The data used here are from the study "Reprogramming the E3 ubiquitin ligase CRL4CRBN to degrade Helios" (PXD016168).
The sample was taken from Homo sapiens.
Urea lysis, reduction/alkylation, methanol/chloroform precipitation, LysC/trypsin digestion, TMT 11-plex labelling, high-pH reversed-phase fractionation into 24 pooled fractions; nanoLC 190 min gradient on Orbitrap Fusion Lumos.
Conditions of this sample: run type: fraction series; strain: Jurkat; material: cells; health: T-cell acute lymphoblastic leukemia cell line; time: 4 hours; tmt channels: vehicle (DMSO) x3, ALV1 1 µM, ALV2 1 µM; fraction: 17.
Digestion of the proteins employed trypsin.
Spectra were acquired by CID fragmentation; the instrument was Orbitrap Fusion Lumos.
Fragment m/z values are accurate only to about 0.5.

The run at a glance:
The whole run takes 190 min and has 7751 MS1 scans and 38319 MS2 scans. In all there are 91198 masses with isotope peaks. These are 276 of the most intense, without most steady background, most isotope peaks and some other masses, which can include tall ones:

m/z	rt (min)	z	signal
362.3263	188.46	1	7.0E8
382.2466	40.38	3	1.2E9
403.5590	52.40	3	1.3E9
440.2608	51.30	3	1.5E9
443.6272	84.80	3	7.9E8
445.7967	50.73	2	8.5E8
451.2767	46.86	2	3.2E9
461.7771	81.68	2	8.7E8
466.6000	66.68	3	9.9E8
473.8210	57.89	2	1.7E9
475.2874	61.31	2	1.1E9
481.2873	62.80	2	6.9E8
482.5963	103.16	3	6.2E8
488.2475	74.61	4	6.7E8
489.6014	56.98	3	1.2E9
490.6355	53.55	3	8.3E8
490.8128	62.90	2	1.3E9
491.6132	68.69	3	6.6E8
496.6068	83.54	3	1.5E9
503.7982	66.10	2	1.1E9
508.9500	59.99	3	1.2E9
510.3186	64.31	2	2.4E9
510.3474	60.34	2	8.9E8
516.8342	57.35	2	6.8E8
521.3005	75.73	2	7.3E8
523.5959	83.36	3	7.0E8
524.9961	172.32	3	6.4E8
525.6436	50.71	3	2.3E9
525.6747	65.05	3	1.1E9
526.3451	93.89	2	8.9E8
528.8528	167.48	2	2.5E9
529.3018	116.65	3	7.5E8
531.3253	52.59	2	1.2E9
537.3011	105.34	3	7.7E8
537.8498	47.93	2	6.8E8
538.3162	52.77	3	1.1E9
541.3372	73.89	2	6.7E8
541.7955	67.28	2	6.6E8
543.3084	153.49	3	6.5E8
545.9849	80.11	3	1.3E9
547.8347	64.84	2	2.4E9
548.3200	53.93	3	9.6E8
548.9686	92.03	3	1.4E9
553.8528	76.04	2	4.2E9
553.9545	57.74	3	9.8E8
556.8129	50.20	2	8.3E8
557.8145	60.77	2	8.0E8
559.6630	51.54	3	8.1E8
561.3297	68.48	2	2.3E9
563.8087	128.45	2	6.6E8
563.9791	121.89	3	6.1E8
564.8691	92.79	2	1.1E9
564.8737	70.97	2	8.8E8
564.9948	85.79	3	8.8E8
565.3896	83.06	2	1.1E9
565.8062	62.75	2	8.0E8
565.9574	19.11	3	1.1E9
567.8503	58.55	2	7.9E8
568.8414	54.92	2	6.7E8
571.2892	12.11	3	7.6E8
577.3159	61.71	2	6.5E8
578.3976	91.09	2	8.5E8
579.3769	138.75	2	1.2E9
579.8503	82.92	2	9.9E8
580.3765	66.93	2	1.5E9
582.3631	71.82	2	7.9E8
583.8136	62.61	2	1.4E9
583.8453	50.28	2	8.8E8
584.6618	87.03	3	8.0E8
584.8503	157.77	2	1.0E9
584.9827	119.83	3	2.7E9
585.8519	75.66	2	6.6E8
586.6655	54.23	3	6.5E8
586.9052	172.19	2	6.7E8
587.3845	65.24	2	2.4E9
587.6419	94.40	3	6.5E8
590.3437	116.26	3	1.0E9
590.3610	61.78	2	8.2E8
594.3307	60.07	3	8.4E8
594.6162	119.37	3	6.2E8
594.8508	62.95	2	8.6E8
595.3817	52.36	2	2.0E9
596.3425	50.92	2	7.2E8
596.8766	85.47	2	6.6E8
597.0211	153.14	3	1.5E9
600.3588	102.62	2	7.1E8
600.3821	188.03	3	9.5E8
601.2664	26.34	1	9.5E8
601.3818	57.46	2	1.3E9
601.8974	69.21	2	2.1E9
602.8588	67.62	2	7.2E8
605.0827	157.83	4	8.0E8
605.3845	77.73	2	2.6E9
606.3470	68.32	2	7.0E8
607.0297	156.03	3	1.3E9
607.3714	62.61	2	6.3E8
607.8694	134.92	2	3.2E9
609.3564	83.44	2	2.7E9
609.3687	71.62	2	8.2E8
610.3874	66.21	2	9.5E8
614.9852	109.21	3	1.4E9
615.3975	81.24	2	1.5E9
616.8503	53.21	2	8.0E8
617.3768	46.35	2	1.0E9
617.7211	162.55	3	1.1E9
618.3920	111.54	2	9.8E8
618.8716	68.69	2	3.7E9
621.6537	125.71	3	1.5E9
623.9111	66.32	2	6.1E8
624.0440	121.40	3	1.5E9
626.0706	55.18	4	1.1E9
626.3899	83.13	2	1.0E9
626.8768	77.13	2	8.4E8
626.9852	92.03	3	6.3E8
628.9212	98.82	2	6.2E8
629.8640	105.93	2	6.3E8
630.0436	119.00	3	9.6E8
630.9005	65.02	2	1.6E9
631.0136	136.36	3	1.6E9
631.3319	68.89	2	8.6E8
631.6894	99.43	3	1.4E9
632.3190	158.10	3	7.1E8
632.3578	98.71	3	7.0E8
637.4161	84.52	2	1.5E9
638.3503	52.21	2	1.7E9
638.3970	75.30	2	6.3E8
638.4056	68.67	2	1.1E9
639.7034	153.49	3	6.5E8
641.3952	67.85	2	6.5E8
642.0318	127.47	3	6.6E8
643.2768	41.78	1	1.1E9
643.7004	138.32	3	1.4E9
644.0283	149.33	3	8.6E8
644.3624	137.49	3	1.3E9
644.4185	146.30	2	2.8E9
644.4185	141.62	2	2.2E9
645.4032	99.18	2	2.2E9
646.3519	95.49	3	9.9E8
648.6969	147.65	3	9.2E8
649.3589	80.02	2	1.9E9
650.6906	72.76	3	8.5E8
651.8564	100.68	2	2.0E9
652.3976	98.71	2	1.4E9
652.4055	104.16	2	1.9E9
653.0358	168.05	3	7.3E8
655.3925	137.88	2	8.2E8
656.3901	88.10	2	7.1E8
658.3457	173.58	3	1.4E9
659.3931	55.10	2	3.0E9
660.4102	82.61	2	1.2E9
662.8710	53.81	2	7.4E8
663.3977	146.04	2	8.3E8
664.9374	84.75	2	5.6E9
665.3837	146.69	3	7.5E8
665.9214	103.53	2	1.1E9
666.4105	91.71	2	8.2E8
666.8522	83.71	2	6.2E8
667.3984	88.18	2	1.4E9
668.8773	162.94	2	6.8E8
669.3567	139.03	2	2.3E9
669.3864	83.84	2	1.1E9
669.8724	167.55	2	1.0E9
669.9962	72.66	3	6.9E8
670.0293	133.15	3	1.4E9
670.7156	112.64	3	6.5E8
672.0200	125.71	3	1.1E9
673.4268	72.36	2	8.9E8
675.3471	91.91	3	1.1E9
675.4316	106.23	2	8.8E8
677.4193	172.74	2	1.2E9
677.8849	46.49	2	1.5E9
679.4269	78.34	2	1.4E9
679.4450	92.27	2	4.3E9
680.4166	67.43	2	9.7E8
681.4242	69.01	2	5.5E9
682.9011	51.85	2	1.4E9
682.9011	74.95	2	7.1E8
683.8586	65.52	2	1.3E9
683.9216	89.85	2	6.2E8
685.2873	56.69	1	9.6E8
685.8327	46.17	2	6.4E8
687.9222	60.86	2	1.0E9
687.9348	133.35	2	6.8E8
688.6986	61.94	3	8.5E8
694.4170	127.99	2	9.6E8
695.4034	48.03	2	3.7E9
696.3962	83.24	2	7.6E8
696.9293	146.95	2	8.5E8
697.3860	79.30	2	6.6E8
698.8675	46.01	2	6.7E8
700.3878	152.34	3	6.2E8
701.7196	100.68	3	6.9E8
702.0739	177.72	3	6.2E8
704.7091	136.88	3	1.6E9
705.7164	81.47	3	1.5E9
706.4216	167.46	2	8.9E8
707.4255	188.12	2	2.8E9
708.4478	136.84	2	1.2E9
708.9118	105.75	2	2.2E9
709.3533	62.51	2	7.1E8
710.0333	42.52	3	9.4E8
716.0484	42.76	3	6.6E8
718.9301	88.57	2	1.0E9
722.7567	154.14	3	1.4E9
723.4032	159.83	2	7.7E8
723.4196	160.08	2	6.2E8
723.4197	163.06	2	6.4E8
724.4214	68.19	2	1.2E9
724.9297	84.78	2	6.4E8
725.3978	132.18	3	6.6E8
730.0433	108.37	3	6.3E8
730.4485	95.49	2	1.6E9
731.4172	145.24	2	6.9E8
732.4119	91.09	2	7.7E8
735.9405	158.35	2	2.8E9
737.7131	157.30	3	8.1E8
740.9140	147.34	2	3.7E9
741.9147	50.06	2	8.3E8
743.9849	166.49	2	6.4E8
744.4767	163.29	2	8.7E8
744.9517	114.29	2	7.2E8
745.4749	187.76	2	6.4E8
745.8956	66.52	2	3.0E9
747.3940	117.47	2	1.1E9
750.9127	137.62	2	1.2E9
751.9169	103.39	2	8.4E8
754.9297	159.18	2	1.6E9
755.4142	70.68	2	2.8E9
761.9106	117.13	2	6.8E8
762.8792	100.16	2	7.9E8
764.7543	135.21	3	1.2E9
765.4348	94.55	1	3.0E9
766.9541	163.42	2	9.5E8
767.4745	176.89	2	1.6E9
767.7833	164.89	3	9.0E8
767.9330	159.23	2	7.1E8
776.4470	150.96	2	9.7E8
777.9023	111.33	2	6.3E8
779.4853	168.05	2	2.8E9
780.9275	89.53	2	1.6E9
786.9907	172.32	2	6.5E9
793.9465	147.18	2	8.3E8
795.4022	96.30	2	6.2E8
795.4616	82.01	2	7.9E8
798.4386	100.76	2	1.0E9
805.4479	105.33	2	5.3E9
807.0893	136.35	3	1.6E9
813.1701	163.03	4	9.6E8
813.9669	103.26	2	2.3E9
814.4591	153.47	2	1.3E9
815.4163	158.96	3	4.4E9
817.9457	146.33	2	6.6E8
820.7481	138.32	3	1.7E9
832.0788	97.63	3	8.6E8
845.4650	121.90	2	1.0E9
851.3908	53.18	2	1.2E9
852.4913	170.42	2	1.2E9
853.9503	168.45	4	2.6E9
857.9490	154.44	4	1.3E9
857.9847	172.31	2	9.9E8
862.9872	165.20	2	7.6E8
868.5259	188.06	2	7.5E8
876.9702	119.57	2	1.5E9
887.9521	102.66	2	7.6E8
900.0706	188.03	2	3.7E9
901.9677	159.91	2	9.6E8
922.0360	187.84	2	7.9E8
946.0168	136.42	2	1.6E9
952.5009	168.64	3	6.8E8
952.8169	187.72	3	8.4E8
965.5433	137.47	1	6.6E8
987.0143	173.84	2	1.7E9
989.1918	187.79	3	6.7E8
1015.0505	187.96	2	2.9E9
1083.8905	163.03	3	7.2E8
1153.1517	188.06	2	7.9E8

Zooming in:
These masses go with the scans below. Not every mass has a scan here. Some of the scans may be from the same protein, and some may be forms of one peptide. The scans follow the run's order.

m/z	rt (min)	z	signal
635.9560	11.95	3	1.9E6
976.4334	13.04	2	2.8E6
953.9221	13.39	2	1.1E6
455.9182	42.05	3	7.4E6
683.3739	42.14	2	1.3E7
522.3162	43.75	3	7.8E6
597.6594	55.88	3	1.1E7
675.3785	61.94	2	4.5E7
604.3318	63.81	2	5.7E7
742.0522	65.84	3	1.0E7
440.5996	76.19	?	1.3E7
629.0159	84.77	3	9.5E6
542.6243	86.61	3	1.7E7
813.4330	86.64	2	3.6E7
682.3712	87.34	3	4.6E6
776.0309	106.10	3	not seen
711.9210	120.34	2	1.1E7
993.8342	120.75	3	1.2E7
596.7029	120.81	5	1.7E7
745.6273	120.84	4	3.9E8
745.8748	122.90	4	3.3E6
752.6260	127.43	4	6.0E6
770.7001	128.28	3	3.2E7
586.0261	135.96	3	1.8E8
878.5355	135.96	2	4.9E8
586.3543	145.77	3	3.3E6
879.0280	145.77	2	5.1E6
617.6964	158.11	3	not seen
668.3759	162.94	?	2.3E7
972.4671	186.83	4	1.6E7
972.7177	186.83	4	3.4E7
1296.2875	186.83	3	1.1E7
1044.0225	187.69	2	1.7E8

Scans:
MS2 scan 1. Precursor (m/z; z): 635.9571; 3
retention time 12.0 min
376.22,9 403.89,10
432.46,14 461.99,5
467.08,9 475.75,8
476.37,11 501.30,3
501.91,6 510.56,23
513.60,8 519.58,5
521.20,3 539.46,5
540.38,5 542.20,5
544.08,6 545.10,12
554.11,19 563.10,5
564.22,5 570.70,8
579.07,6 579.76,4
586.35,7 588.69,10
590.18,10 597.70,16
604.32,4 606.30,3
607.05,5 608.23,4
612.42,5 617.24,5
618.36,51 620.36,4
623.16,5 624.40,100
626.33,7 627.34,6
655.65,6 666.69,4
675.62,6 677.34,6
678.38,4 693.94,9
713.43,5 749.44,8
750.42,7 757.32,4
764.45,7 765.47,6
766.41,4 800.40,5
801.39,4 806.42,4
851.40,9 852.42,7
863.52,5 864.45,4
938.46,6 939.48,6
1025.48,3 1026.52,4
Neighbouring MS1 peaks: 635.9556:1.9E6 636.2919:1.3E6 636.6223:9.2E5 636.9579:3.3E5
Sequence: [+229.1629]-NQGGYGGSSS[-18.0106]SSSYGSGR, 0.20 / [+229.1629]-NQGGYGGSS[-18.0106]SSSSYGSGR, 0.10
Same sequence; the site is what is uncertain.
From: Heterogeneous nuclear ribonucleoprotein A1 (HNRNPA1, P09651) (or a close relative), if the peptide is right
Annotated peaks (first sequence): y4 376.22, y6 626.33, y7 713.43, y8 800.40, b4 586.35, b5 749.44, b6 806.42, b6++ 403.89, b7 863.52, b7++ 432.46, b8++ 475.75, b10++ 554.11, b11++ 597.70, y9-H2O 851.40, b9-H2O++ 510.56, a3 501.30, b7 isotope 864.45

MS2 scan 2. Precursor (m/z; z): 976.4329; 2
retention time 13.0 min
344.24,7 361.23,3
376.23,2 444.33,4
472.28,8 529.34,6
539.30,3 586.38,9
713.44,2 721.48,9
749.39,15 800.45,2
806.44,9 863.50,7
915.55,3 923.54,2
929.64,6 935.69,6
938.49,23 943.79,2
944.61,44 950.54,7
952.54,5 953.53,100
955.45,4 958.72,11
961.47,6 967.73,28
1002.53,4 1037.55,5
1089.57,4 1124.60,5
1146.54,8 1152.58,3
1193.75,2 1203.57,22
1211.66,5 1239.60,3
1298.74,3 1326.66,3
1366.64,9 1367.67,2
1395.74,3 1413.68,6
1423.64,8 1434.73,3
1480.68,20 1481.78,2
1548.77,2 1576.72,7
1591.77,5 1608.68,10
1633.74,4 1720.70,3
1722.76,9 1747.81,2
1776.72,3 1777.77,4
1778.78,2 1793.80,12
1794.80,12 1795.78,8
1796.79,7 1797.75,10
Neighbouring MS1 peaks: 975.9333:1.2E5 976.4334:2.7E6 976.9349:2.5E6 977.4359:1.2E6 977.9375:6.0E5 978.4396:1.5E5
Sequence: unknown

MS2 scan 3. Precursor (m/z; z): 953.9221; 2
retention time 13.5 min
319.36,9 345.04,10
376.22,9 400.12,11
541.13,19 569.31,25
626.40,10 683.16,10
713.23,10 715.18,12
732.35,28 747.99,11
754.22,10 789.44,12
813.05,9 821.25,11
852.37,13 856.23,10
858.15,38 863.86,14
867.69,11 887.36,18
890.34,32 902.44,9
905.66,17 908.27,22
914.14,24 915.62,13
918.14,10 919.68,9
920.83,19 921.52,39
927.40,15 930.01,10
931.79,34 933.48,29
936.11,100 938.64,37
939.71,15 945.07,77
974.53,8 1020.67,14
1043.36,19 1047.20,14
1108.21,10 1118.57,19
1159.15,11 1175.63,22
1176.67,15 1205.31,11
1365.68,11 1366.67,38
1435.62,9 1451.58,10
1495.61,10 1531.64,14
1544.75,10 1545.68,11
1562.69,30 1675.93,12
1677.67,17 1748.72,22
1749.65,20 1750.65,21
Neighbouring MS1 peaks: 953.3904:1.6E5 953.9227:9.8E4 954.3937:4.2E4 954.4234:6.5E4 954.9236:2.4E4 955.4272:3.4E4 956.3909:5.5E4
Sequence: [+229.1629]-N[-17.0265]QGGYGGSSSSSSYGSGR, 0.55 / [+229.1629]-NQ[-17.0265]GGYGGSSSSSSYGSGR, 0.20
Same sequence; the site is what is uncertain.
From: Heterogeneous nuclear ribonucleoprotein A1 (HNRNPA1, P09651) (or a close relative), if the peptide is right
Annotated peaks (first sequence): y4 376.22, y6 626.40, y7 713.23, y9 887.36, y10 974.53, y12 1118.57, y13 1175.63, b4 569.31, b5 732.35, b6 789.44, b8 933.48, b14 1531.64, y16-NH3 1435.62, y17-H2O 1562.69, parent-H2O++ 945.07, y13 isotope 1176.67

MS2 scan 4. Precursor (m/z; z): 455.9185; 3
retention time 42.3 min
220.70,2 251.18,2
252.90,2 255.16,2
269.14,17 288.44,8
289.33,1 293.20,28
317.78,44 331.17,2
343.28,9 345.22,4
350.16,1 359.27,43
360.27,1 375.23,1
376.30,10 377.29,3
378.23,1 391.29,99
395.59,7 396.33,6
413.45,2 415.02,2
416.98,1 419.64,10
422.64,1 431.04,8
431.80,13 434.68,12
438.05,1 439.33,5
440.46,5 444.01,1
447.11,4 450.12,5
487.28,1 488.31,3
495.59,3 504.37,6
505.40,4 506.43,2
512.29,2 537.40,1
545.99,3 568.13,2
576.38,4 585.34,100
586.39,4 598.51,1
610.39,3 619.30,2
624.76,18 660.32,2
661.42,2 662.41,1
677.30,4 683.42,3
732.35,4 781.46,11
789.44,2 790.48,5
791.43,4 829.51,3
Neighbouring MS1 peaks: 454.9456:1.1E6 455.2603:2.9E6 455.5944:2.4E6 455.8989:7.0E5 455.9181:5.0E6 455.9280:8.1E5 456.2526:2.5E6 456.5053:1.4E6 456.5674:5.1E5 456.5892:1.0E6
Sequence: [+229.1629]-LPPPM[+15.9949]PPSER, 0.99
From: Calcium homeostasis endoplasmic reticulum protein (CHERP, Q8IWX8)
Annotated peaks: y5 585.34, y5++ 293.20, y6 732.35, y7 829.51, y9++ 512.29, b1 343.28, b3++ 269.14, b4++ 317.78, b5 781.46, b6-H2O++ 431.04, y3 or b5++ 391.29, y5 isotope 586.39

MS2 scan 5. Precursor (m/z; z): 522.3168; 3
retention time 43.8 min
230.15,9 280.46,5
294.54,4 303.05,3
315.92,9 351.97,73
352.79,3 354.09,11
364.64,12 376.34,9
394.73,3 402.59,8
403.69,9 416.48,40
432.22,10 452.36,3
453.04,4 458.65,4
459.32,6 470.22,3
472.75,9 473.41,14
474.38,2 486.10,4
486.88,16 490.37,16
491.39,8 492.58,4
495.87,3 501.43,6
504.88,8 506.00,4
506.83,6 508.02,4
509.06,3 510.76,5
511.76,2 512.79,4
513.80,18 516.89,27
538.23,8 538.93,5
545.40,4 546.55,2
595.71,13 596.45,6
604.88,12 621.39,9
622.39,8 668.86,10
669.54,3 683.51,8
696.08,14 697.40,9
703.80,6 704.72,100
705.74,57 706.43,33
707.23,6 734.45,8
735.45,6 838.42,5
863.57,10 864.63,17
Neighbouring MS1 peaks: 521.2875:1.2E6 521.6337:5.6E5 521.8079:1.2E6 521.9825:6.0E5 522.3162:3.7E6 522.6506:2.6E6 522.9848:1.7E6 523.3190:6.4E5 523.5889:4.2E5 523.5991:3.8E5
Sequence: [+229.1629]-K[+229.1629]DELMNK[+229.1629], 0.99
From: Zinc finger protein 507 (ZNF507, Q8TCN5)
Annotated peaks: y1 376.34, y2 490.37, y3 621.39, y4 734.45, y5 863.57, y5++ 432.22, b2++ 351.97, b3++ 416.48, b4++ 472.75, b6++ 595.71

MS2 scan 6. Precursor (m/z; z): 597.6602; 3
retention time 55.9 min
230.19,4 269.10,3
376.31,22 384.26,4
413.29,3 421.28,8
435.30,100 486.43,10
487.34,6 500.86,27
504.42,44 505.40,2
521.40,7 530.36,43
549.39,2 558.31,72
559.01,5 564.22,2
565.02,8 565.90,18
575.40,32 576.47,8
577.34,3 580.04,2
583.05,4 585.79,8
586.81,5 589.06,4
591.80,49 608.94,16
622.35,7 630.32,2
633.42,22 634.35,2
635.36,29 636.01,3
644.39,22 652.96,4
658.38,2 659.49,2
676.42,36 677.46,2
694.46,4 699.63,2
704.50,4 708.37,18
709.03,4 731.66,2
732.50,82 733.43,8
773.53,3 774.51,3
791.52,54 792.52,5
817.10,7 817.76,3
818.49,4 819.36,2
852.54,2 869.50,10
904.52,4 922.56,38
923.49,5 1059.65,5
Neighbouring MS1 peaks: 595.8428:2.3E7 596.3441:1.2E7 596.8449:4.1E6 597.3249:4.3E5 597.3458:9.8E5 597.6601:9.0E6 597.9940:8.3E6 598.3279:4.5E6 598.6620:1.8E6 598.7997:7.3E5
Sequence: [+229.1629]-AANFVHMDTAQK[+229.1629], 0.99
From: Calcium/calmodulin-dependent protein kinase type IV (CAMK4, Q16566)
Annotated peaks: y1 376.31, y2 504.42, y3 575.40, y4 676.42, y5 791.52, y6 922.56, y7 1059.65, y7++ 530.36, y8++ 580.04, b4 633.42, b5 732.50, b6 869.50, b6++ 435.30, b7++ 500.86, b8++ 558.31, b9++ 608.94, b11++ 708.37, y5-H2O 773.53, y6-H2O 904.52, b6-NH3 852.54, b10-H2O++ 635.36, a5 704.50, b3 or y2-H2O 486.43, b10++ or y9-H2O++ 644.39, parent-H2O+++ 591.80, y2 isotope 505.40, y3 isotope 576.47, b4 isotope 634.35, y4 isotope 677.46, b5 isotope 733.43, y5 isotope 792.52, y6 isotope 923.49

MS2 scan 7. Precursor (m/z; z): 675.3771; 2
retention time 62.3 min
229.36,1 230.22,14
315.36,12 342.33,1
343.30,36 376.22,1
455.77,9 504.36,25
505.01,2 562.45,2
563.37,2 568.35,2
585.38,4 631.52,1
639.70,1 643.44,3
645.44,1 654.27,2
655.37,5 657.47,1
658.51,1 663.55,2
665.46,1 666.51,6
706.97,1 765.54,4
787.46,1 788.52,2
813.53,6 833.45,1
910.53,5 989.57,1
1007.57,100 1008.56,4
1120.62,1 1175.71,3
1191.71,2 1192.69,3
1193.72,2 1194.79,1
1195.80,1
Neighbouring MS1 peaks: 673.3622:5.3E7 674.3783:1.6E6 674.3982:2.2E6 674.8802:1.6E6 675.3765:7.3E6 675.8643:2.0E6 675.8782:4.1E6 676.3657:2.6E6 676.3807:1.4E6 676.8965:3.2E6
Compared with scan 4, this peptide measures about 15.99 Da lighter. Recurring here: scan 4's b1 and y5. Moved by the same mass, divided by the ion's charge: that scan's b5 to 765.54, y7 to 813.53, y9++ to 504.36.
Sequence: [+229.1629]-LPPPMPPSER, 0.98
From: Calcium homeostasis endoplasmic reticulum protein (CHERP, Q8IWX8)
Annotated peaks: y5 585.38, y7 813.53, y8 910.53, y8++ 455.77, y9 1007.57, y9++ 504.36, b1 343.30, b5 765.54, b9 1175.71, y5-NH3 568.35, a1 315.36, parent-H2O++ 666.51, y9 isotope 1008.56

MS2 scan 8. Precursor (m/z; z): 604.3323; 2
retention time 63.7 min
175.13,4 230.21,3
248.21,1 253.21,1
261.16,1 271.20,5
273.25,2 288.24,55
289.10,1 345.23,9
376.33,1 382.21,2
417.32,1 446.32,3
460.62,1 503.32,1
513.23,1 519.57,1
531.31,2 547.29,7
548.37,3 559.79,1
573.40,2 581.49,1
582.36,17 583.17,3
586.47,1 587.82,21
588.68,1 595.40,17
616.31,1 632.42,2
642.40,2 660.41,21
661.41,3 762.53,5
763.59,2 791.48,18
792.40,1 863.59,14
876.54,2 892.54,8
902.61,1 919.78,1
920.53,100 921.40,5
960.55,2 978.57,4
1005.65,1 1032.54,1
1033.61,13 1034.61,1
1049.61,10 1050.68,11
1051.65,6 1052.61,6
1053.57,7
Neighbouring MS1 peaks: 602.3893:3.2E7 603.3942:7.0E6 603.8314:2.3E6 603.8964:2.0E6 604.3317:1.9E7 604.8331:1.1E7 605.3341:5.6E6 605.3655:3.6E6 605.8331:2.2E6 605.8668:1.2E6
Sequence: [+229.1629]-DTTIMELR, 0.99
From: Transcriptional regulator ATRX (ATRX, P46100)
Annotated peaks: y1 175.13, y2 288.24, y3 417.32, y6 762.53, y7 863.59, b1 345.23, b2 446.32, b3 547.29, b4 660.41, b5 791.48, b6 920.53, b7 1033.61, y2-NH3 271.20, y4-NH3 531.31, b4-H2O 642.40, a6 892.54, parent-H2O++ 595.40, y6 isotope 763.59, b5 isotope 792.40, b6 isotope 921.40, b7 isotope 1034.61

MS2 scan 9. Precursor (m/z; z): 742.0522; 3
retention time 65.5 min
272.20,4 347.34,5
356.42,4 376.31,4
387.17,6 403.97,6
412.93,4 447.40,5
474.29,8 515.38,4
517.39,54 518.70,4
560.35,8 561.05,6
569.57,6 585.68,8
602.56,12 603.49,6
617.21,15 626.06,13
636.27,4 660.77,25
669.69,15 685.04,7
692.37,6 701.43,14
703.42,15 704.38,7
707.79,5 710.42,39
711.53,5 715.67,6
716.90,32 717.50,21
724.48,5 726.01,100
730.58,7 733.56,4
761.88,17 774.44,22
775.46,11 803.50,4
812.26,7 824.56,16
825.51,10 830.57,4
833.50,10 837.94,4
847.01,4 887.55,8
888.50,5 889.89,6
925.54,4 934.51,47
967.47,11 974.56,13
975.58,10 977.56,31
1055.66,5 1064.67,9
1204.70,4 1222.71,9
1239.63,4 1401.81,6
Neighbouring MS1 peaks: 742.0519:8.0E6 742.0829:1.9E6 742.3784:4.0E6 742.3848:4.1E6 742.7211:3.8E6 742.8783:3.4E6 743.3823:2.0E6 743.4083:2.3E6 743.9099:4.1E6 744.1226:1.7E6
Sequence: [+229.1629]-EQHSLPDTLSIATSNEPR, 0.99
From: Zinc finger protein 507 (ZNF507, Q8TCN5)
Annotated peaks: y2 272.20, y4 515.38, y5 602.56, y6 703.42, y7 774.44, y8 887.55, y9 974.56, b4++ 356.42, b5 824.56, b5++ 412.93, b9++ 626.06, b10++ 669.69, b11++ 726.01, b12++ 761.88, b8-H2O++ 560.35, b11-H2O++ 716.90, a9 1222.71, y5 isotope 603.49, y6 isotope 704.38, y7 isotope 775.46, b5 isotope 825.51, y8 isotope 888.50, y9 isotope 975.58

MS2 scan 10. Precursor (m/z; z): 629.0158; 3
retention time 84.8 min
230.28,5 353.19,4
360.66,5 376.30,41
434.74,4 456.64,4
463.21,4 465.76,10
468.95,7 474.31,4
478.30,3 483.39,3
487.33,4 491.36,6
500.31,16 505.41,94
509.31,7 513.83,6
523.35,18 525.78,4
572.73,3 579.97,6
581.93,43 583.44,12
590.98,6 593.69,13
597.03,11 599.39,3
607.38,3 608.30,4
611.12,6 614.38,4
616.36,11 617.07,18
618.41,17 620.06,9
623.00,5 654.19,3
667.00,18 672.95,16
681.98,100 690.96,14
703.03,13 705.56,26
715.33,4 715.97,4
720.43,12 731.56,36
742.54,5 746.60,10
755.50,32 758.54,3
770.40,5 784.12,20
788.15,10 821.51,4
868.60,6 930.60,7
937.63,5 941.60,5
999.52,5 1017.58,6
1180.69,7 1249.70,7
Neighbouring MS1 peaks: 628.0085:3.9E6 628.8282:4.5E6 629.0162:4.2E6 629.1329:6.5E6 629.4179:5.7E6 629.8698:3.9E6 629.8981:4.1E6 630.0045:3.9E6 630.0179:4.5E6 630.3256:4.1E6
Sequence: [+229.1629]-LSPTSNTSYSLEK[+229.1629], 0.99
From: Zinc finger protein 507 (ZNF507, Q8TCN5)
Annotated peaks: y1 376.30, y2 505.41, y3 618.41, y4 705.56, y5 868.60, y6++ 478.30, b5 715.33, b7 930.60, b7++ 465.76, b8 1017.58, b9 1180.69, b9++ 590.98, b11++ 690.96, b12++ 755.50, y2-H2O 487.33, b8-H2O++ 500.31, b9-H2O++ 581.93, b10-H2O 1249.70, b11-H2O++ 681.98, b12-H2O++ 746.60

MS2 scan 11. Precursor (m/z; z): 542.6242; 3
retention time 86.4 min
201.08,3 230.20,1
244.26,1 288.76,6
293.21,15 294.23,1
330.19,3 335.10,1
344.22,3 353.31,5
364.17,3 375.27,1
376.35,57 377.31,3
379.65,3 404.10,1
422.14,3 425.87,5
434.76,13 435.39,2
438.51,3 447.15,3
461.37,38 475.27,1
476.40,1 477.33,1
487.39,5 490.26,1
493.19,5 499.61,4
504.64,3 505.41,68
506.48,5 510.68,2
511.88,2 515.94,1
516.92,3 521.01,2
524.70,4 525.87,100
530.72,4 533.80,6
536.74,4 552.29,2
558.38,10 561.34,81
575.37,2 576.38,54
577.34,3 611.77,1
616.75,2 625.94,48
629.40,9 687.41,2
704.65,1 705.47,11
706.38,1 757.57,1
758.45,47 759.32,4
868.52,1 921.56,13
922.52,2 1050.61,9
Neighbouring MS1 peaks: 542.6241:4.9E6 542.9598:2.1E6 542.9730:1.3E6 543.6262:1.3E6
Sequence: [+229.1629]-AAWAEYEAEK[+229.1629], 0.99
From: Transcriptional regulator ATRX (ATRX, P46100)
Annotated peaks: y1 376.35, y2 505.41, y3 576.38, y3++ 288.76, y4 705.47, y4++ 353.31, y5 868.52, y5++ 434.76, y6++ 499.61, b3 558.38, b4 629.40, b5 758.45, b6 921.56, b6++ 461.37, b7 1050.61, b7++ 525.87, b8++ 561.34, b9++ 625.94, y2-H2O 487.39, y5-H2O++ 425.87, b7-H2O++ 516.92, b8-H2O++ 552.29, y1 isotope 377.31, y2 isotope 506.48, y3 isotope 577.34, y4 isotope 706.38, b5 isotope 759.32, b6 isotope 922.52

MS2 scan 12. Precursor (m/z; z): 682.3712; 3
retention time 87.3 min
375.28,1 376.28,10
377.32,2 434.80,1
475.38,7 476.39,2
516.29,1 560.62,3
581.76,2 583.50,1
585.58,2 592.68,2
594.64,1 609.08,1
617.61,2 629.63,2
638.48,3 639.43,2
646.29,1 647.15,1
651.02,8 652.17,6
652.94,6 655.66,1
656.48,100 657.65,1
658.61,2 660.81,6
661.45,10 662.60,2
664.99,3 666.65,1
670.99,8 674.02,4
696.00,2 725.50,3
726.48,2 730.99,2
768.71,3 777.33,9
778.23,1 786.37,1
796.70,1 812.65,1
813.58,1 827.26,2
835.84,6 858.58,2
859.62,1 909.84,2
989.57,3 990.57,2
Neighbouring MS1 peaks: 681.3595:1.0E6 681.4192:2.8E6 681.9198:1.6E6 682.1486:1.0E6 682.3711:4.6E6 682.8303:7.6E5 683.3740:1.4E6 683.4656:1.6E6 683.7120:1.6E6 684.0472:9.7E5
Sequence: [+229.1629]-LIETTANM[+15.9949]NSSYVK[+229.1629], 0.90
From: Transcriptional regulator ATRX (ATRX, P46100)
Annotated peaks: y1 376.28, y2 475.38, y3 638.48, y4 725.50, y11++ 730.99, b8++ 560.62, b10++ 660.81, b12-H2O++ or b12-NH3++ 777.33, y1 isotope 377.32, y2 isotope 476.39

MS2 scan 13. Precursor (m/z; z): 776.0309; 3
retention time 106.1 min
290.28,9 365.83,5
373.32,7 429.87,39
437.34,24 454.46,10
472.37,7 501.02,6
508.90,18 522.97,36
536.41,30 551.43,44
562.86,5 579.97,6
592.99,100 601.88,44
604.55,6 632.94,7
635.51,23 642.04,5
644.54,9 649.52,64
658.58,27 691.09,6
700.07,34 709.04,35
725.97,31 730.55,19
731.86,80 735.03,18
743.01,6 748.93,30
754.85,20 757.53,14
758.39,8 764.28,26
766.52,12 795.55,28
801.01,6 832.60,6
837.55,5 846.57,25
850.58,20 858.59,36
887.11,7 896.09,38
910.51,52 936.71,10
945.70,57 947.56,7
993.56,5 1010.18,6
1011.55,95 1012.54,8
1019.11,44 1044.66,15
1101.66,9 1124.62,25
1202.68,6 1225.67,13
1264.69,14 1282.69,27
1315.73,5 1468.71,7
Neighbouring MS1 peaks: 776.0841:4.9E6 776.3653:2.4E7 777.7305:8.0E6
Sequence: [+229.1629]-SHFEQWGTLTDC[+57.0215]VVM[+15.9949]RD, 0.99
From: Heterogeneous nuclear ribonucleoprotein A1 (HNRNPA1, P09651) (or a close relative)
Annotated peaks: y2 290.28, y3 437.34, y4 536.41, y5 635.51, y6 795.55, y7 910.51, y8 1011.55, y9 1124.62, y9++ 562.86, y10 1225.67, y11 1282.69, y11++ 642.04, y12 1468.71, y12++ 735.03, b2 454.46, b4 730.55, b4++ 365.83, b5 858.59, b5++ 429.87, b6 1044.66, b6++ 522.97, b7 1101.66, b7++ 551.43, b8 1202.68, b8++ 601.88, b9 1315.73, b9++ 658.58, b10++ 709.04, b11++ 766.52, b12++ 846.57, b13++ 896.09, b14++ 945.70, b15++ 1019.11, b16+++ 731.86, y8-H2O 993.56, y10-H2O++ 604.55, y11-H2O 1264.69, y11-H2O++ 632.94, b8-H2O++ 592.99, b9-H2O++ 649.52, b10-H2O++ 700.07, b11-H2O++ 757.53, b12-H2O++ 837.55, b13-H2O++ 887.11, b14-H2O++ 936.71, b15-H2O++ 1010.18, y8 isotope 1012.54

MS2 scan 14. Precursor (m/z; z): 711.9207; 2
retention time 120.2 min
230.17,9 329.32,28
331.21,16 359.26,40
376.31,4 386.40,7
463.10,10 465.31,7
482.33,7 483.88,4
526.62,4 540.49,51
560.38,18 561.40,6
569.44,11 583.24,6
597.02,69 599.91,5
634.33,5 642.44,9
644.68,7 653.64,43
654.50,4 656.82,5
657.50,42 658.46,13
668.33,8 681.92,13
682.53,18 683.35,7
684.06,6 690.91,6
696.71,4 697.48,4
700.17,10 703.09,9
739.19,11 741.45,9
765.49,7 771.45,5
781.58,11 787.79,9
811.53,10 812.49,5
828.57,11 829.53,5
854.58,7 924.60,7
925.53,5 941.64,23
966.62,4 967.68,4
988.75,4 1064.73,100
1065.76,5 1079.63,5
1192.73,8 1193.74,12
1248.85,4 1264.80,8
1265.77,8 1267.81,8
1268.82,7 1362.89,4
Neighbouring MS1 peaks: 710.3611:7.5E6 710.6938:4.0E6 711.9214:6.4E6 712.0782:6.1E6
Sequence: [+229.1629]-EPILVC[+57.0215]PPLR, 0.99
From: Large ribosomal subunit protein mL50 (MRPL50, Q8N5N7)
Annotated peaks: y4 482.33, y5 642.44, y6 741.45, y7 854.58, y9 1064.73, b1 359.26, b3 569.44, b4 682.53, b5 781.58, b6 941.64, b9 1248.85, y4-NH3 465.31, b6-NH3 924.60, a1 331.21, parent-H2O++ 703.09, b4 isotope 683.35, b6-NH3 isotope 925.53, y9 isotope 1065.76

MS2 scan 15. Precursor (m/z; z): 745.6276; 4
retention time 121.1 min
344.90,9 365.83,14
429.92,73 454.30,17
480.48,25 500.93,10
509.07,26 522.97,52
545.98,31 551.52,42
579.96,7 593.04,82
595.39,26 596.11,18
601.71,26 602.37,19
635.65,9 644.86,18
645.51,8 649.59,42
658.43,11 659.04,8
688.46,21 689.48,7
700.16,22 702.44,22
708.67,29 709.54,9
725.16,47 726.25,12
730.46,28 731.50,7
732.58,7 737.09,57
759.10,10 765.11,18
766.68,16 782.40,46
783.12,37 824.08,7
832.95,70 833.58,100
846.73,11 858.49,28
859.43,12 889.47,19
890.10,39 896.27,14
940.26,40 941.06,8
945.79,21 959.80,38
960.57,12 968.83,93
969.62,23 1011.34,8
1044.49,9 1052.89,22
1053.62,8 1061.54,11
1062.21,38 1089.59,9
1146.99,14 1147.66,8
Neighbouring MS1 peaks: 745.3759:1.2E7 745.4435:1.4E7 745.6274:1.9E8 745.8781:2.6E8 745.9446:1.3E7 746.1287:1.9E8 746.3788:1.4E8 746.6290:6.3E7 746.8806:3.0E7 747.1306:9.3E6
Relative to scan 13, this peptide measures about 653.41 Da heavier. The peaks in common include scan 13's b6, b6++, b7++, b9++, b11++, b12++, b13++ and b14++. Shifted by that mass, divided by the ion's charge: scan 13's y9++ to 889.47 (y13++ here), y11++ to 968.83 (y15++ here), y12++ to 1061.54 (y16++ here).
Sequence: [+229.1629]-SHFEQWGTLTDC[+57.0215]VVMRDPNTK[+229.1629], 0.99
From: Heterogeneous nuclear ribonucleoprotein A1 (HNRNPA1, P09651) (or a close relative)
Annotated peaks: y4 688.46, y4++ 344.90, y6 959.80, y6++ 480.48, y7++ 545.98, y10++ 725.16, y11++ 782.40, y12++ 832.95, y13++ 889.47, y14++ 940.26, y15++ 968.83, y16++ 1061.54, b2 454.30, b4 730.46, b4++ 365.83, b5 858.49, b5++ 429.92, b6 1044.49, b6++ 522.97, b7++ 551.52, b9++ 658.43, b11++ 766.68, b12++ 846.73, b13++ 896.27, b14++ 945.79, b15++ 1011.34, b17++ 1146.99, b17+++ 765.11, y12-H2O++ 824.08, b10-H2O++ 700.16, y4 isotope 689.48, b4 isotope 731.50, b5 isotope 859.43

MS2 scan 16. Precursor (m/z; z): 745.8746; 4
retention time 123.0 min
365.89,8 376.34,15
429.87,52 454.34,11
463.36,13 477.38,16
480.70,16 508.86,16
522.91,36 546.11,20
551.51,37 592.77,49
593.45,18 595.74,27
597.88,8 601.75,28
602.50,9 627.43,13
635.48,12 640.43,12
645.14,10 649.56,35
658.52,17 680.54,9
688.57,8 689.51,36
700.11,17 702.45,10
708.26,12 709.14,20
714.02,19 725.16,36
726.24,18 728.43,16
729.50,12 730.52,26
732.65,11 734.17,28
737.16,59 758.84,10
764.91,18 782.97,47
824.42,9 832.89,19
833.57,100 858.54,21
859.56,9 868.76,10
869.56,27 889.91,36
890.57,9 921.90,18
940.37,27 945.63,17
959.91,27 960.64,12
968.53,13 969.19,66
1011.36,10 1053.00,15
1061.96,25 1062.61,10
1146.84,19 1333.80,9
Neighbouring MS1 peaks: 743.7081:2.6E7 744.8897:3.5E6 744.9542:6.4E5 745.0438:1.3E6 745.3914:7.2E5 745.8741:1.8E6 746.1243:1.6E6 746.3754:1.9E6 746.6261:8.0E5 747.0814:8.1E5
Compared with scan 15, the neutral mass is about 0.99 Da heavier. Shared peaks include that scan's b6++, b7++, b9++, b14++, b15++, b17++, y13++ and y15++.
Sequence: [+229.1629]-SHFEQWGTLTDC[+57.0215]VVMRDPN[+0.9840]TK[+229.1629], 0.95
From: Heterogeneous nuclear ribonucleoprotein A1 (HNRNPA1, P09651) (or a close relative)
Annotated peaks: y1 376.34, y2 477.38, y4 689.51, y6 960.64, y11++ 782.97, y12++ 833.57, y13++ 889.91, y15++ 969.19, b2 454.34, b4 730.52, b4++ 365.89, b5 858.54, b5++ 429.87, b6++ 522.91, b7++ 551.51, b9++ 658.52, b10++ 709.14, b14++ 945.63, b15++ 1011.36, b17++ 1146.84, b10-H2O++ 700.11, b5 isotope 859.56

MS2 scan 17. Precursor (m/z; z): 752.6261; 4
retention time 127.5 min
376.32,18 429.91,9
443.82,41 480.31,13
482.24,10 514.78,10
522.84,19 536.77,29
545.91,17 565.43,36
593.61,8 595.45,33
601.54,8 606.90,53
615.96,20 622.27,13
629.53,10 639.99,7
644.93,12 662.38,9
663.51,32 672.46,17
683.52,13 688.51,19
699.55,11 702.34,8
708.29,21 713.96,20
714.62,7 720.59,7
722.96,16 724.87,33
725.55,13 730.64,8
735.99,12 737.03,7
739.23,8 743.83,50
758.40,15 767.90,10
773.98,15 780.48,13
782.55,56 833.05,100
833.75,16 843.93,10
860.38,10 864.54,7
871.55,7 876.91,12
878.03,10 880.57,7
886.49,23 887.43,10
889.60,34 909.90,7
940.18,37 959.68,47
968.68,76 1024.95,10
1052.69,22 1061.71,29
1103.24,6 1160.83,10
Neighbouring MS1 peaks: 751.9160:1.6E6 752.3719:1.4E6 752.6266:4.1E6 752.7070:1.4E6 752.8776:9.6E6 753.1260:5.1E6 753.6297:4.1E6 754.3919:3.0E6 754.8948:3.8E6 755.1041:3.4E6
Against scan 15, the neutral mass is about 27.99 Da heavier. Recurring here: scan 15's y7++, y10++, y11++, y12++, y13++, y14++, y15++ and y16++. Moved by the same mass, divided by the ion's charge: that scan's b2 to 482.24, b4 to 758.40, b5 to 886.49, b5++ to 443.82, b6++ to 536.77.
Sequence: [+229.1629]-S[+27.9949]HFEQWGTLTDC[+57.0215]VVMRDPNTK[+229.1629], 0.85
From: Heterogeneous nuclear ribonucleoprotein A1 (HNRNPA1, P09651) (or a close relative)
Annotated peaks: y1 376.32, y4 688.51, y6++ 480.31, y7++ 545.91, y8++ 595.45, y9++ 644.93, y10++ 724.87, y11++ 782.55, y12++ 833.05, y13++ 889.60, y13+++ 593.61, y14++ 940.18, y15++ 968.68, y16++ 1061.71, y16+++ 708.29, b2 482.24, b3 629.53, b4 758.40, b5 886.49, b5++ 443.82, b6++ 536.77, b7++ 565.43, b8++ 615.96, b9++ 672.46, b10++ 722.96, b11++ 780.48, b12++ 860.38, b13++ 909.90, b15++ 1024.95, b16++ 1103.24, b16+++ 735.99, b17++ 1160.83, y13-H2O++ 880.57, b10-H2O++ 713.96, y6 or b14++ 959.68, b5 isotope 887.43

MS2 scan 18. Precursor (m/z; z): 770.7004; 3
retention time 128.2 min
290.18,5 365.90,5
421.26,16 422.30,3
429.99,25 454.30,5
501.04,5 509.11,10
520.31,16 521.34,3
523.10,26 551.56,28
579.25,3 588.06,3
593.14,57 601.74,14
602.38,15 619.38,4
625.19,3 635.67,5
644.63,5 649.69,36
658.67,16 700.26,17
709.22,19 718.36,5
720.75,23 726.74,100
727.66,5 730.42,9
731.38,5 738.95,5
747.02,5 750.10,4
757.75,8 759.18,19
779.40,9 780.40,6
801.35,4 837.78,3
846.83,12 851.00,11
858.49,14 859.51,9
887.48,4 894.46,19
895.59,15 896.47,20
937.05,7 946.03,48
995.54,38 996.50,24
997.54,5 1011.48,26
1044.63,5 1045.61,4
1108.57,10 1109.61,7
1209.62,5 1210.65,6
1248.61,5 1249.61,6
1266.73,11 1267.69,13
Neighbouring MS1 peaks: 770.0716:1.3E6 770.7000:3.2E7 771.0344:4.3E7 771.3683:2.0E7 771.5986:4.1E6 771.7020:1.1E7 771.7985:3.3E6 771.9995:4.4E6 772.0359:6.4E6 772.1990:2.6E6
Relative to scan 13, this peptide measures about 15.99 Da lighter. The peaks in common include that scan's b5++, b6, b6++, b7++, b8++, b9++, b10++ and y2. Moved by the same mass: that scan's y3 to 421.26, y4 to 520.31, y5 to 619.38, y6 to 779.40, y7 to 894.46.
Sequence: [+229.1629]-SHFEQWGTLTDC[+57.0215]VVMRD, 0.99
From: Heterogeneous nuclear ribonucleoprotein A1 (HNRNPA1, P09651) (or a close relative)
Annotated peaks: y2 290.18, y3 421.26, y4 520.31, y5 619.38, y6 779.40, y7 894.46, y8 995.54, y9 1108.57, y10 1209.62, y11 1266.73, b2 454.30, b4 730.42, b4++ 365.90, b5 858.49, b5++ 429.99, b6 1044.63, b6++ 523.10, b7++ 551.56, b8++ 601.74, b9++ 658.67, b10++ 709.22, y11-H2O 1248.61, y11-NH3 1249.61, b8-H2O++ 593.14, b9-H2O++ 649.69, b16+++ or y12++ 726.74, y3 isotope 422.30, y4 isotope 521.34, b4 isotope 731.38, b5 isotope 859.51, y8 isotope 996.50, b6 isotope 1045.61, y9 isotope 1109.61

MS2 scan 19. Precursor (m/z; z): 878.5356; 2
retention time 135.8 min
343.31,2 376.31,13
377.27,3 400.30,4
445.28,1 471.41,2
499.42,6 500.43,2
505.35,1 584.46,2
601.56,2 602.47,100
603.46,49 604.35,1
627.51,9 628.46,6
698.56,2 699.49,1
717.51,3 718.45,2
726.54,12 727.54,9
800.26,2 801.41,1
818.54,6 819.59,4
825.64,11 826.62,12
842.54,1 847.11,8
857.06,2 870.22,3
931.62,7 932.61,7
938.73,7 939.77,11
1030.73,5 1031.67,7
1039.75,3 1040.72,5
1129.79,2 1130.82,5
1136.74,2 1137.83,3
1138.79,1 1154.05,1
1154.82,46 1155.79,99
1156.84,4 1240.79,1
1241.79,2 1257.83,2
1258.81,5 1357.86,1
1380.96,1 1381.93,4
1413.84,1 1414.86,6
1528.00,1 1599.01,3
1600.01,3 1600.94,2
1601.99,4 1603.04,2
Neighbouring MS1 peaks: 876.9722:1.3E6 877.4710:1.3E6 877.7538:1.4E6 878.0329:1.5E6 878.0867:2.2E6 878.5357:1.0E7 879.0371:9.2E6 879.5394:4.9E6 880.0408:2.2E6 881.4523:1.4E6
Sequence: [+229.1629]-LGVQVVITDPEK[+229.1629], 0.99
From: T-complex protein 1 subunit alpha (TCP1, P17987)
Annotated peaks: y1 376.31, y3 602.47, y4 717.51, y5 818.54, y6 931.62, y7 1030.73, y8 1129.79, b1 343.31, b2 400.30, b3 499.42, b4 627.51, b5 726.54, b6 825.64, b7 938.73, b8 1039.75, b9 1154.82, b9-H2O 1136.74, b9-NH3 1137.83, a3 471.41, a5 698.56, y1 isotope 377.27, b3 isotope 500.43, y3 isotope 603.46, y5 isotope 819.59, b9-NH3 isotope 1138.79

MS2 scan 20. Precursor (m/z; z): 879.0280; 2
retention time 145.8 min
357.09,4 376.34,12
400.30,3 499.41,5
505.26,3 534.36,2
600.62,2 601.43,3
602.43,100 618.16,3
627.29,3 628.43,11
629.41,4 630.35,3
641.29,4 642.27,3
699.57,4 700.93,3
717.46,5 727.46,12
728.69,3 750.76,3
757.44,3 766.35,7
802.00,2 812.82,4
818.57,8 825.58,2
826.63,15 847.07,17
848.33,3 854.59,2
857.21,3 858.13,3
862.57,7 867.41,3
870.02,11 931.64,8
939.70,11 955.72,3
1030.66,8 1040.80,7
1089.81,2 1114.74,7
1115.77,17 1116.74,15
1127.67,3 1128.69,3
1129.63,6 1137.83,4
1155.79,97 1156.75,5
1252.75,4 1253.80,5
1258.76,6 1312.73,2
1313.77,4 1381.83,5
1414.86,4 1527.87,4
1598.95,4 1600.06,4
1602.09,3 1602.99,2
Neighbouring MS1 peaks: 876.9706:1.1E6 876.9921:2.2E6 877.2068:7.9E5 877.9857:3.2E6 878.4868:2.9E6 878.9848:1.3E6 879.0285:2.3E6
Against scan 19, the neutral mass is about 0.98 Da heavier. Shared peaks include that scan's b2, b3, y1, y3, y4, y5, y6 and y7.
Sequence: [+229.1629]-LGVQ[+0.9840]VVITDPEK[+229.1629], 0.99
From: T-complex protein 1 subunit alpha (TCP1, P17987)
Annotated peaks: y1 376.34, y2 505.26, y3 602.43, y4 717.46, y5 818.57, y6 931.64, y7 1030.66, y9 1258.76, y11 1414.86, b2 400.30, b3 499.41, b4 628.43, b5 727.46, b6 826.63, b7 939.70, b8 1040.80, b9 1155.79, b10 1252.75, b11 1381.83, b9-H2O 1137.83, parent-H2O++ 870.02, b4 isotope 629.41, b9 isotope 1156.75

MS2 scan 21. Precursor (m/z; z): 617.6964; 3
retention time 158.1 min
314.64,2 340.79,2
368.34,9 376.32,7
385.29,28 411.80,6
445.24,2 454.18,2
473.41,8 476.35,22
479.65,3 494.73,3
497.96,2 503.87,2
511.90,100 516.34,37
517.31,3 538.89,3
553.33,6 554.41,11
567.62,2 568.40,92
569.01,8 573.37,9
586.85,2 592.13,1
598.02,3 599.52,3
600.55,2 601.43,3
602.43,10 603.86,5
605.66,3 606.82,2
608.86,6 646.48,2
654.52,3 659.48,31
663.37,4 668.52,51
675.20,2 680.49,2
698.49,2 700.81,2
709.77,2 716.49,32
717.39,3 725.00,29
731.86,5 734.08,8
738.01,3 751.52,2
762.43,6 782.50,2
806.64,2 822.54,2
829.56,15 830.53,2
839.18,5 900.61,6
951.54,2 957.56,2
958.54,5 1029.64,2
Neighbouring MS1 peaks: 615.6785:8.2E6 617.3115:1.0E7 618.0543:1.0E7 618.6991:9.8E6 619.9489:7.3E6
Sequence: [+229.1629]-LHSLAAEALVTMPIR, 0.99
From: Zinc finger protein 507 (ZNF507, Q8TCN5)
Annotated peaks: y3 385.29, y4 516.34, y6 716.49, y7 829.56, y8 900.61, y9 1029.64, b4 680.49, b5 751.52, b5++ 376.32, b6 822.54, b6++ 411.80, b7++ 476.35, b8++ 511.90, b9++ 568.40, b11++ 668.52, b12++ 734.08, b13++ 782.50, b14++ 839.18, y3-NH3 368.34, y6-H2O 698.49, b11-H2O++ 659.48, b12-H2O++ 725.00, y4 isotope 517.31, y6 isotope 717.39, y7 isotope 830.53

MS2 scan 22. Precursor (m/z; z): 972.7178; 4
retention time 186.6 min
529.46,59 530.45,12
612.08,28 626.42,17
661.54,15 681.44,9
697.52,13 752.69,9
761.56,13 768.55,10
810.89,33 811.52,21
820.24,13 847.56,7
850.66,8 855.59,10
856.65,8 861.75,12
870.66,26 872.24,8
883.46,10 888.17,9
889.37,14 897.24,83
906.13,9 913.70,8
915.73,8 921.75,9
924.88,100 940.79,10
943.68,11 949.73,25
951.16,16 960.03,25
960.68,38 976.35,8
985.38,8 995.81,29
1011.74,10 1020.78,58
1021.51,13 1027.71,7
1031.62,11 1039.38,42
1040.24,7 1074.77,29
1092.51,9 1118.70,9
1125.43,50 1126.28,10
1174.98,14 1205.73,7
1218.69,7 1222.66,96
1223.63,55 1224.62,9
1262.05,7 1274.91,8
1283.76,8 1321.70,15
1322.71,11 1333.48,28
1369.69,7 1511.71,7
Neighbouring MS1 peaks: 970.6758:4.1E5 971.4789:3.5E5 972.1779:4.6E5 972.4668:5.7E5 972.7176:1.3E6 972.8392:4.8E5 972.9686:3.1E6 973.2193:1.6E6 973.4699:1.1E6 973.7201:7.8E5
Sequence: [+229.1629]-VTVPSC[+57.0215]SASSC[+57.0215]SSVTASAAPGTASLVPDYWIDGSNR as its M+1 isotope, 0.98
From: Calcium/calmodulin-dependent protein kinase type IV (CAMK4, Q16566)
Annotated peaks: y10 1222.66, y10++ 612.08, y11 1321.70, y17++ 924.88, y18++ 960.03, y19++ 995.81, y20++ 1039.38, y21++ 1074.77, y25++ 1262.05, b3 529.46, b4 626.42, b7 960.68, b8 1031.62, b9 1118.70, b10 1205.73, b18++ 985.38, b19++ 1020.78, b25++ 1283.76, b26++ 1333.48, y18-H2O++ 951.16, b6-H2O 855.59, b19-H2O++ 1011.74, b25-H2O++ 1274.91, y6 or y11++ 661.54, y9 or y22++ 1125.43, y23++ or b23-H2O++ 1174.98, b3 isotope 530.45, y10 isotope 1223.63, y11 isotope 1322.71

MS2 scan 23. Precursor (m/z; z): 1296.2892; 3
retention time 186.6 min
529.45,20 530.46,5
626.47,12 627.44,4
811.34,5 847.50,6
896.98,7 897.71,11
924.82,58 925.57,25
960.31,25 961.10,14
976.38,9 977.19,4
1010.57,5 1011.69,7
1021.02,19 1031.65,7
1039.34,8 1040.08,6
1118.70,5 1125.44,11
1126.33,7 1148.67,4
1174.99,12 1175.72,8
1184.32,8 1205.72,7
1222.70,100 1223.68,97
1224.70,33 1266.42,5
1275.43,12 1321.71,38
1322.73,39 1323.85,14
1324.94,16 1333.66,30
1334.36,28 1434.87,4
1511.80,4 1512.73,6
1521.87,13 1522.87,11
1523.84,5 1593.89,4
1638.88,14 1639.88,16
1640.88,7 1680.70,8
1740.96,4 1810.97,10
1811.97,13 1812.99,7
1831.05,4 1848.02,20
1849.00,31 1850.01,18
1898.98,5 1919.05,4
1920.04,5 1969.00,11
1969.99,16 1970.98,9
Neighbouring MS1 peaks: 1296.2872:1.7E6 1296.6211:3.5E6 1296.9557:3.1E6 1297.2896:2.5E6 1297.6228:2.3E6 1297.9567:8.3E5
Sequence: [+229.1629]-VTVPSC[+57.0215]SASSC[+57.0215]SSVTASAAPGTASLVPDYWIDGSNR, 0.99
From: Calcium/calmodulin-dependent protein kinase type IV (CAMK4, Q16566)
Annotated peaks: y7 847.50, y8 1010.57, y10 1222.70, y11 1321.71, y12 1434.87, y13 1521.87, y17 1848.02, y17++ 924.82, y18 1919.05, y18++ 960.31, y20++ 1039.34, y22++ 1125.44, b3 529.45, b4 626.47, b8 1031.65, b9 1118.70, b10 1205.72, b14 1638.88, b16 1810.97, b18 1969.00, y17-NH3 1831.05, b19-H2O++ 1011.69, y23++ or b23-H2O++ 1174.99, b3 isotope 530.46, b4 isotope 627.44, y10 isotope 1223.68, y11 isotope 1322.73, y13 isotope 1522.87, b14 isotope 1639.88, b16 isotope 1811.97, y18 isotope 1920.04, b18 isotope 1969.99

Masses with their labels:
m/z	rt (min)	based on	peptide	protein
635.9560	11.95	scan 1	[+229.1629]-NQGGYGGSSS[-18.0106]SSSYGSGR (only a guess)	HNRNPA1 (or a close relative), if the peptide is right
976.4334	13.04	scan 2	unassigned	-
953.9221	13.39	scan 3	[+229.1629]-N[-17.0265]QGGYGGSSSSSSYGSGR (uncertain)	HNRNPA1 (or a close relative), if the peptide is right
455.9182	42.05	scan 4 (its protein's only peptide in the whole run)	[+229.1629]-LPPPM[+15.9949]PPSER	CHERP (rests on one peptide)
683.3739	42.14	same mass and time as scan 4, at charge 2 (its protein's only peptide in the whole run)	[+229.1629]-LPPPM[+15.9949]PPSER	CHERP (rests on one peptide)
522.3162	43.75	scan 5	[+229.1629]-K[+229.1629]DELMNK[+229.1629]	ZNF507
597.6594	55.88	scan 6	[+229.1629]-AANFVHMDTAQK[+229.1629]	CAMK4
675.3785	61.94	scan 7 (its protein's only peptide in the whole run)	[+229.1629]-LPPPMPPSER	CHERP (rests on one peptide)
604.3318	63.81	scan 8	[+229.1629]-DTTIMELR	ATRX
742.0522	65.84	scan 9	[+229.1629]-EQHSLPDTLSIATSNEPR	ZNF507
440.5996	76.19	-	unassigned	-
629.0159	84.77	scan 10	[+229.1629]-LSPTSNTSYSLEK[+229.1629]	ZNF507
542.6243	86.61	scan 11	[+229.1629]-AAWAEYEAEK[+229.1629]	ATRX
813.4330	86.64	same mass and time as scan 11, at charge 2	[+229.1629]-AAWAEYEAEK[+229.1629]	ATRX
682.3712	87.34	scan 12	[+229.1629]-LIETTANM[+15.9949]NSSYVK[+229.1629]	ATRX
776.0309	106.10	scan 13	[+229.1629]-SHFEQWGTLTDC[+57.0215]VVM[+15.9949]RD	HNRNPA1 (or a close relative)
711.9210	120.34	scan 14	[+229.1629]-EPILVC[+57.0215]PPLR	MRPL50
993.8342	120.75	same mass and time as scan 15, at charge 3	[+229.1629]-SHFEQWGTLTDC[+57.0215]VVMRDPNTK[+229.1629]	HNRNPA1 (or a close relative)
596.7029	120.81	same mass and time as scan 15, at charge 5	[+229.1629]-SHFEQWGTLTDC[+57.0215]VVMRDPNTK[+229.1629]	HNRNPA1 (or a close relative)
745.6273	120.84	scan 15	[+229.1629]-SHFEQWGTLTDC[+57.0215]VVMRDPNTK[+229.1629]	HNRNPA1 (or a close relative)
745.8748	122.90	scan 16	[+229.1629]-SHFEQWGTLTDC[+57.0215]VVMRDPN[+0.9840]TK[+229.1629]	HNRNPA1 (or a close relative)
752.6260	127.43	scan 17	[+229.1629]-S[+27.9949]HFEQWGTLTDC[+57.0215]VVMRDPNTK[+229.1629]	HNRNPA1 (or a close relative)
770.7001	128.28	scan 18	[+229.1629]-SHFEQWGTLTDC[+57.0215]VVMRD	HNRNPA1 (or a close relative)
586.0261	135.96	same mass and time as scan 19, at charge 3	[+229.1629]-LGVQVVITDPEK[+229.1629]	TCP1
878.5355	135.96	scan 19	[+229.1629]-LGVQVVITDPEK[+229.1629]	TCP1
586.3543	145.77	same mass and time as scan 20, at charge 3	[+229.1629]-LGVQ[+0.9840]VVITDPEK[+229.1629]	TCP1
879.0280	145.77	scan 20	[+229.1629]-LGVQ[+0.9840]VVITDPEK[+229.1629]	TCP1
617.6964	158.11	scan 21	[+229.1629]-LHSLAAEALVTMPIR	ZNF507
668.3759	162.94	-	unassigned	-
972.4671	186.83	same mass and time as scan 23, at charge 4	[+229.1629]-VTVPSC[+57.0215]SASSC[+57.0215]SSVTASAAPGTASLVPDYWIDGSNR	CAMK4
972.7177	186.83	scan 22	[+229.1629]-VTVPSC[+57.0215]SASSC[+57.0215]SSVTASAAPGTASLVPDYWIDGSNR as its M+1 isotope	CAMK4
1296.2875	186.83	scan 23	[+229.1629]-VTVPSC[+57.0215]SASSC[+57.0215]SSVTASAAPGTASLVPDYWIDGSNR	CAMK4
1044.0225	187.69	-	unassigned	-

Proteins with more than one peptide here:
- Scans 5, 9, 10 and 21: 4 peptides of Zinc finger protein 507 (ZNF507, Q8TCN5). These scans cover residues 464-470, 492-506, 718-735 and 883-895 of its 953 residues.
- Scans 6, 22 and 23: 2 peptides of Calcium/calmodulin-dependent protein kinase type IV (CAMK4, Q16566). These scans cover residues 4-39 and 304-315 of its 473 residues.
- Scans 8, 11 and 12: 3 peptides of Transcriptional regulator ATRX (ATRX, P46100). These scans cover residues 359-372, 898-905 and 2273-2282 of its 2492 residues.
- Scans 13, 15, 16, 17 and 18: 2 peptides of Heterogeneous nuclear ribonucleoprotein A1 (HNRNPA1, P09651). These scans cover residues 32-52 of its 372 residues. Each could also come from a close relative. Scans 1 and 3 may belong here too.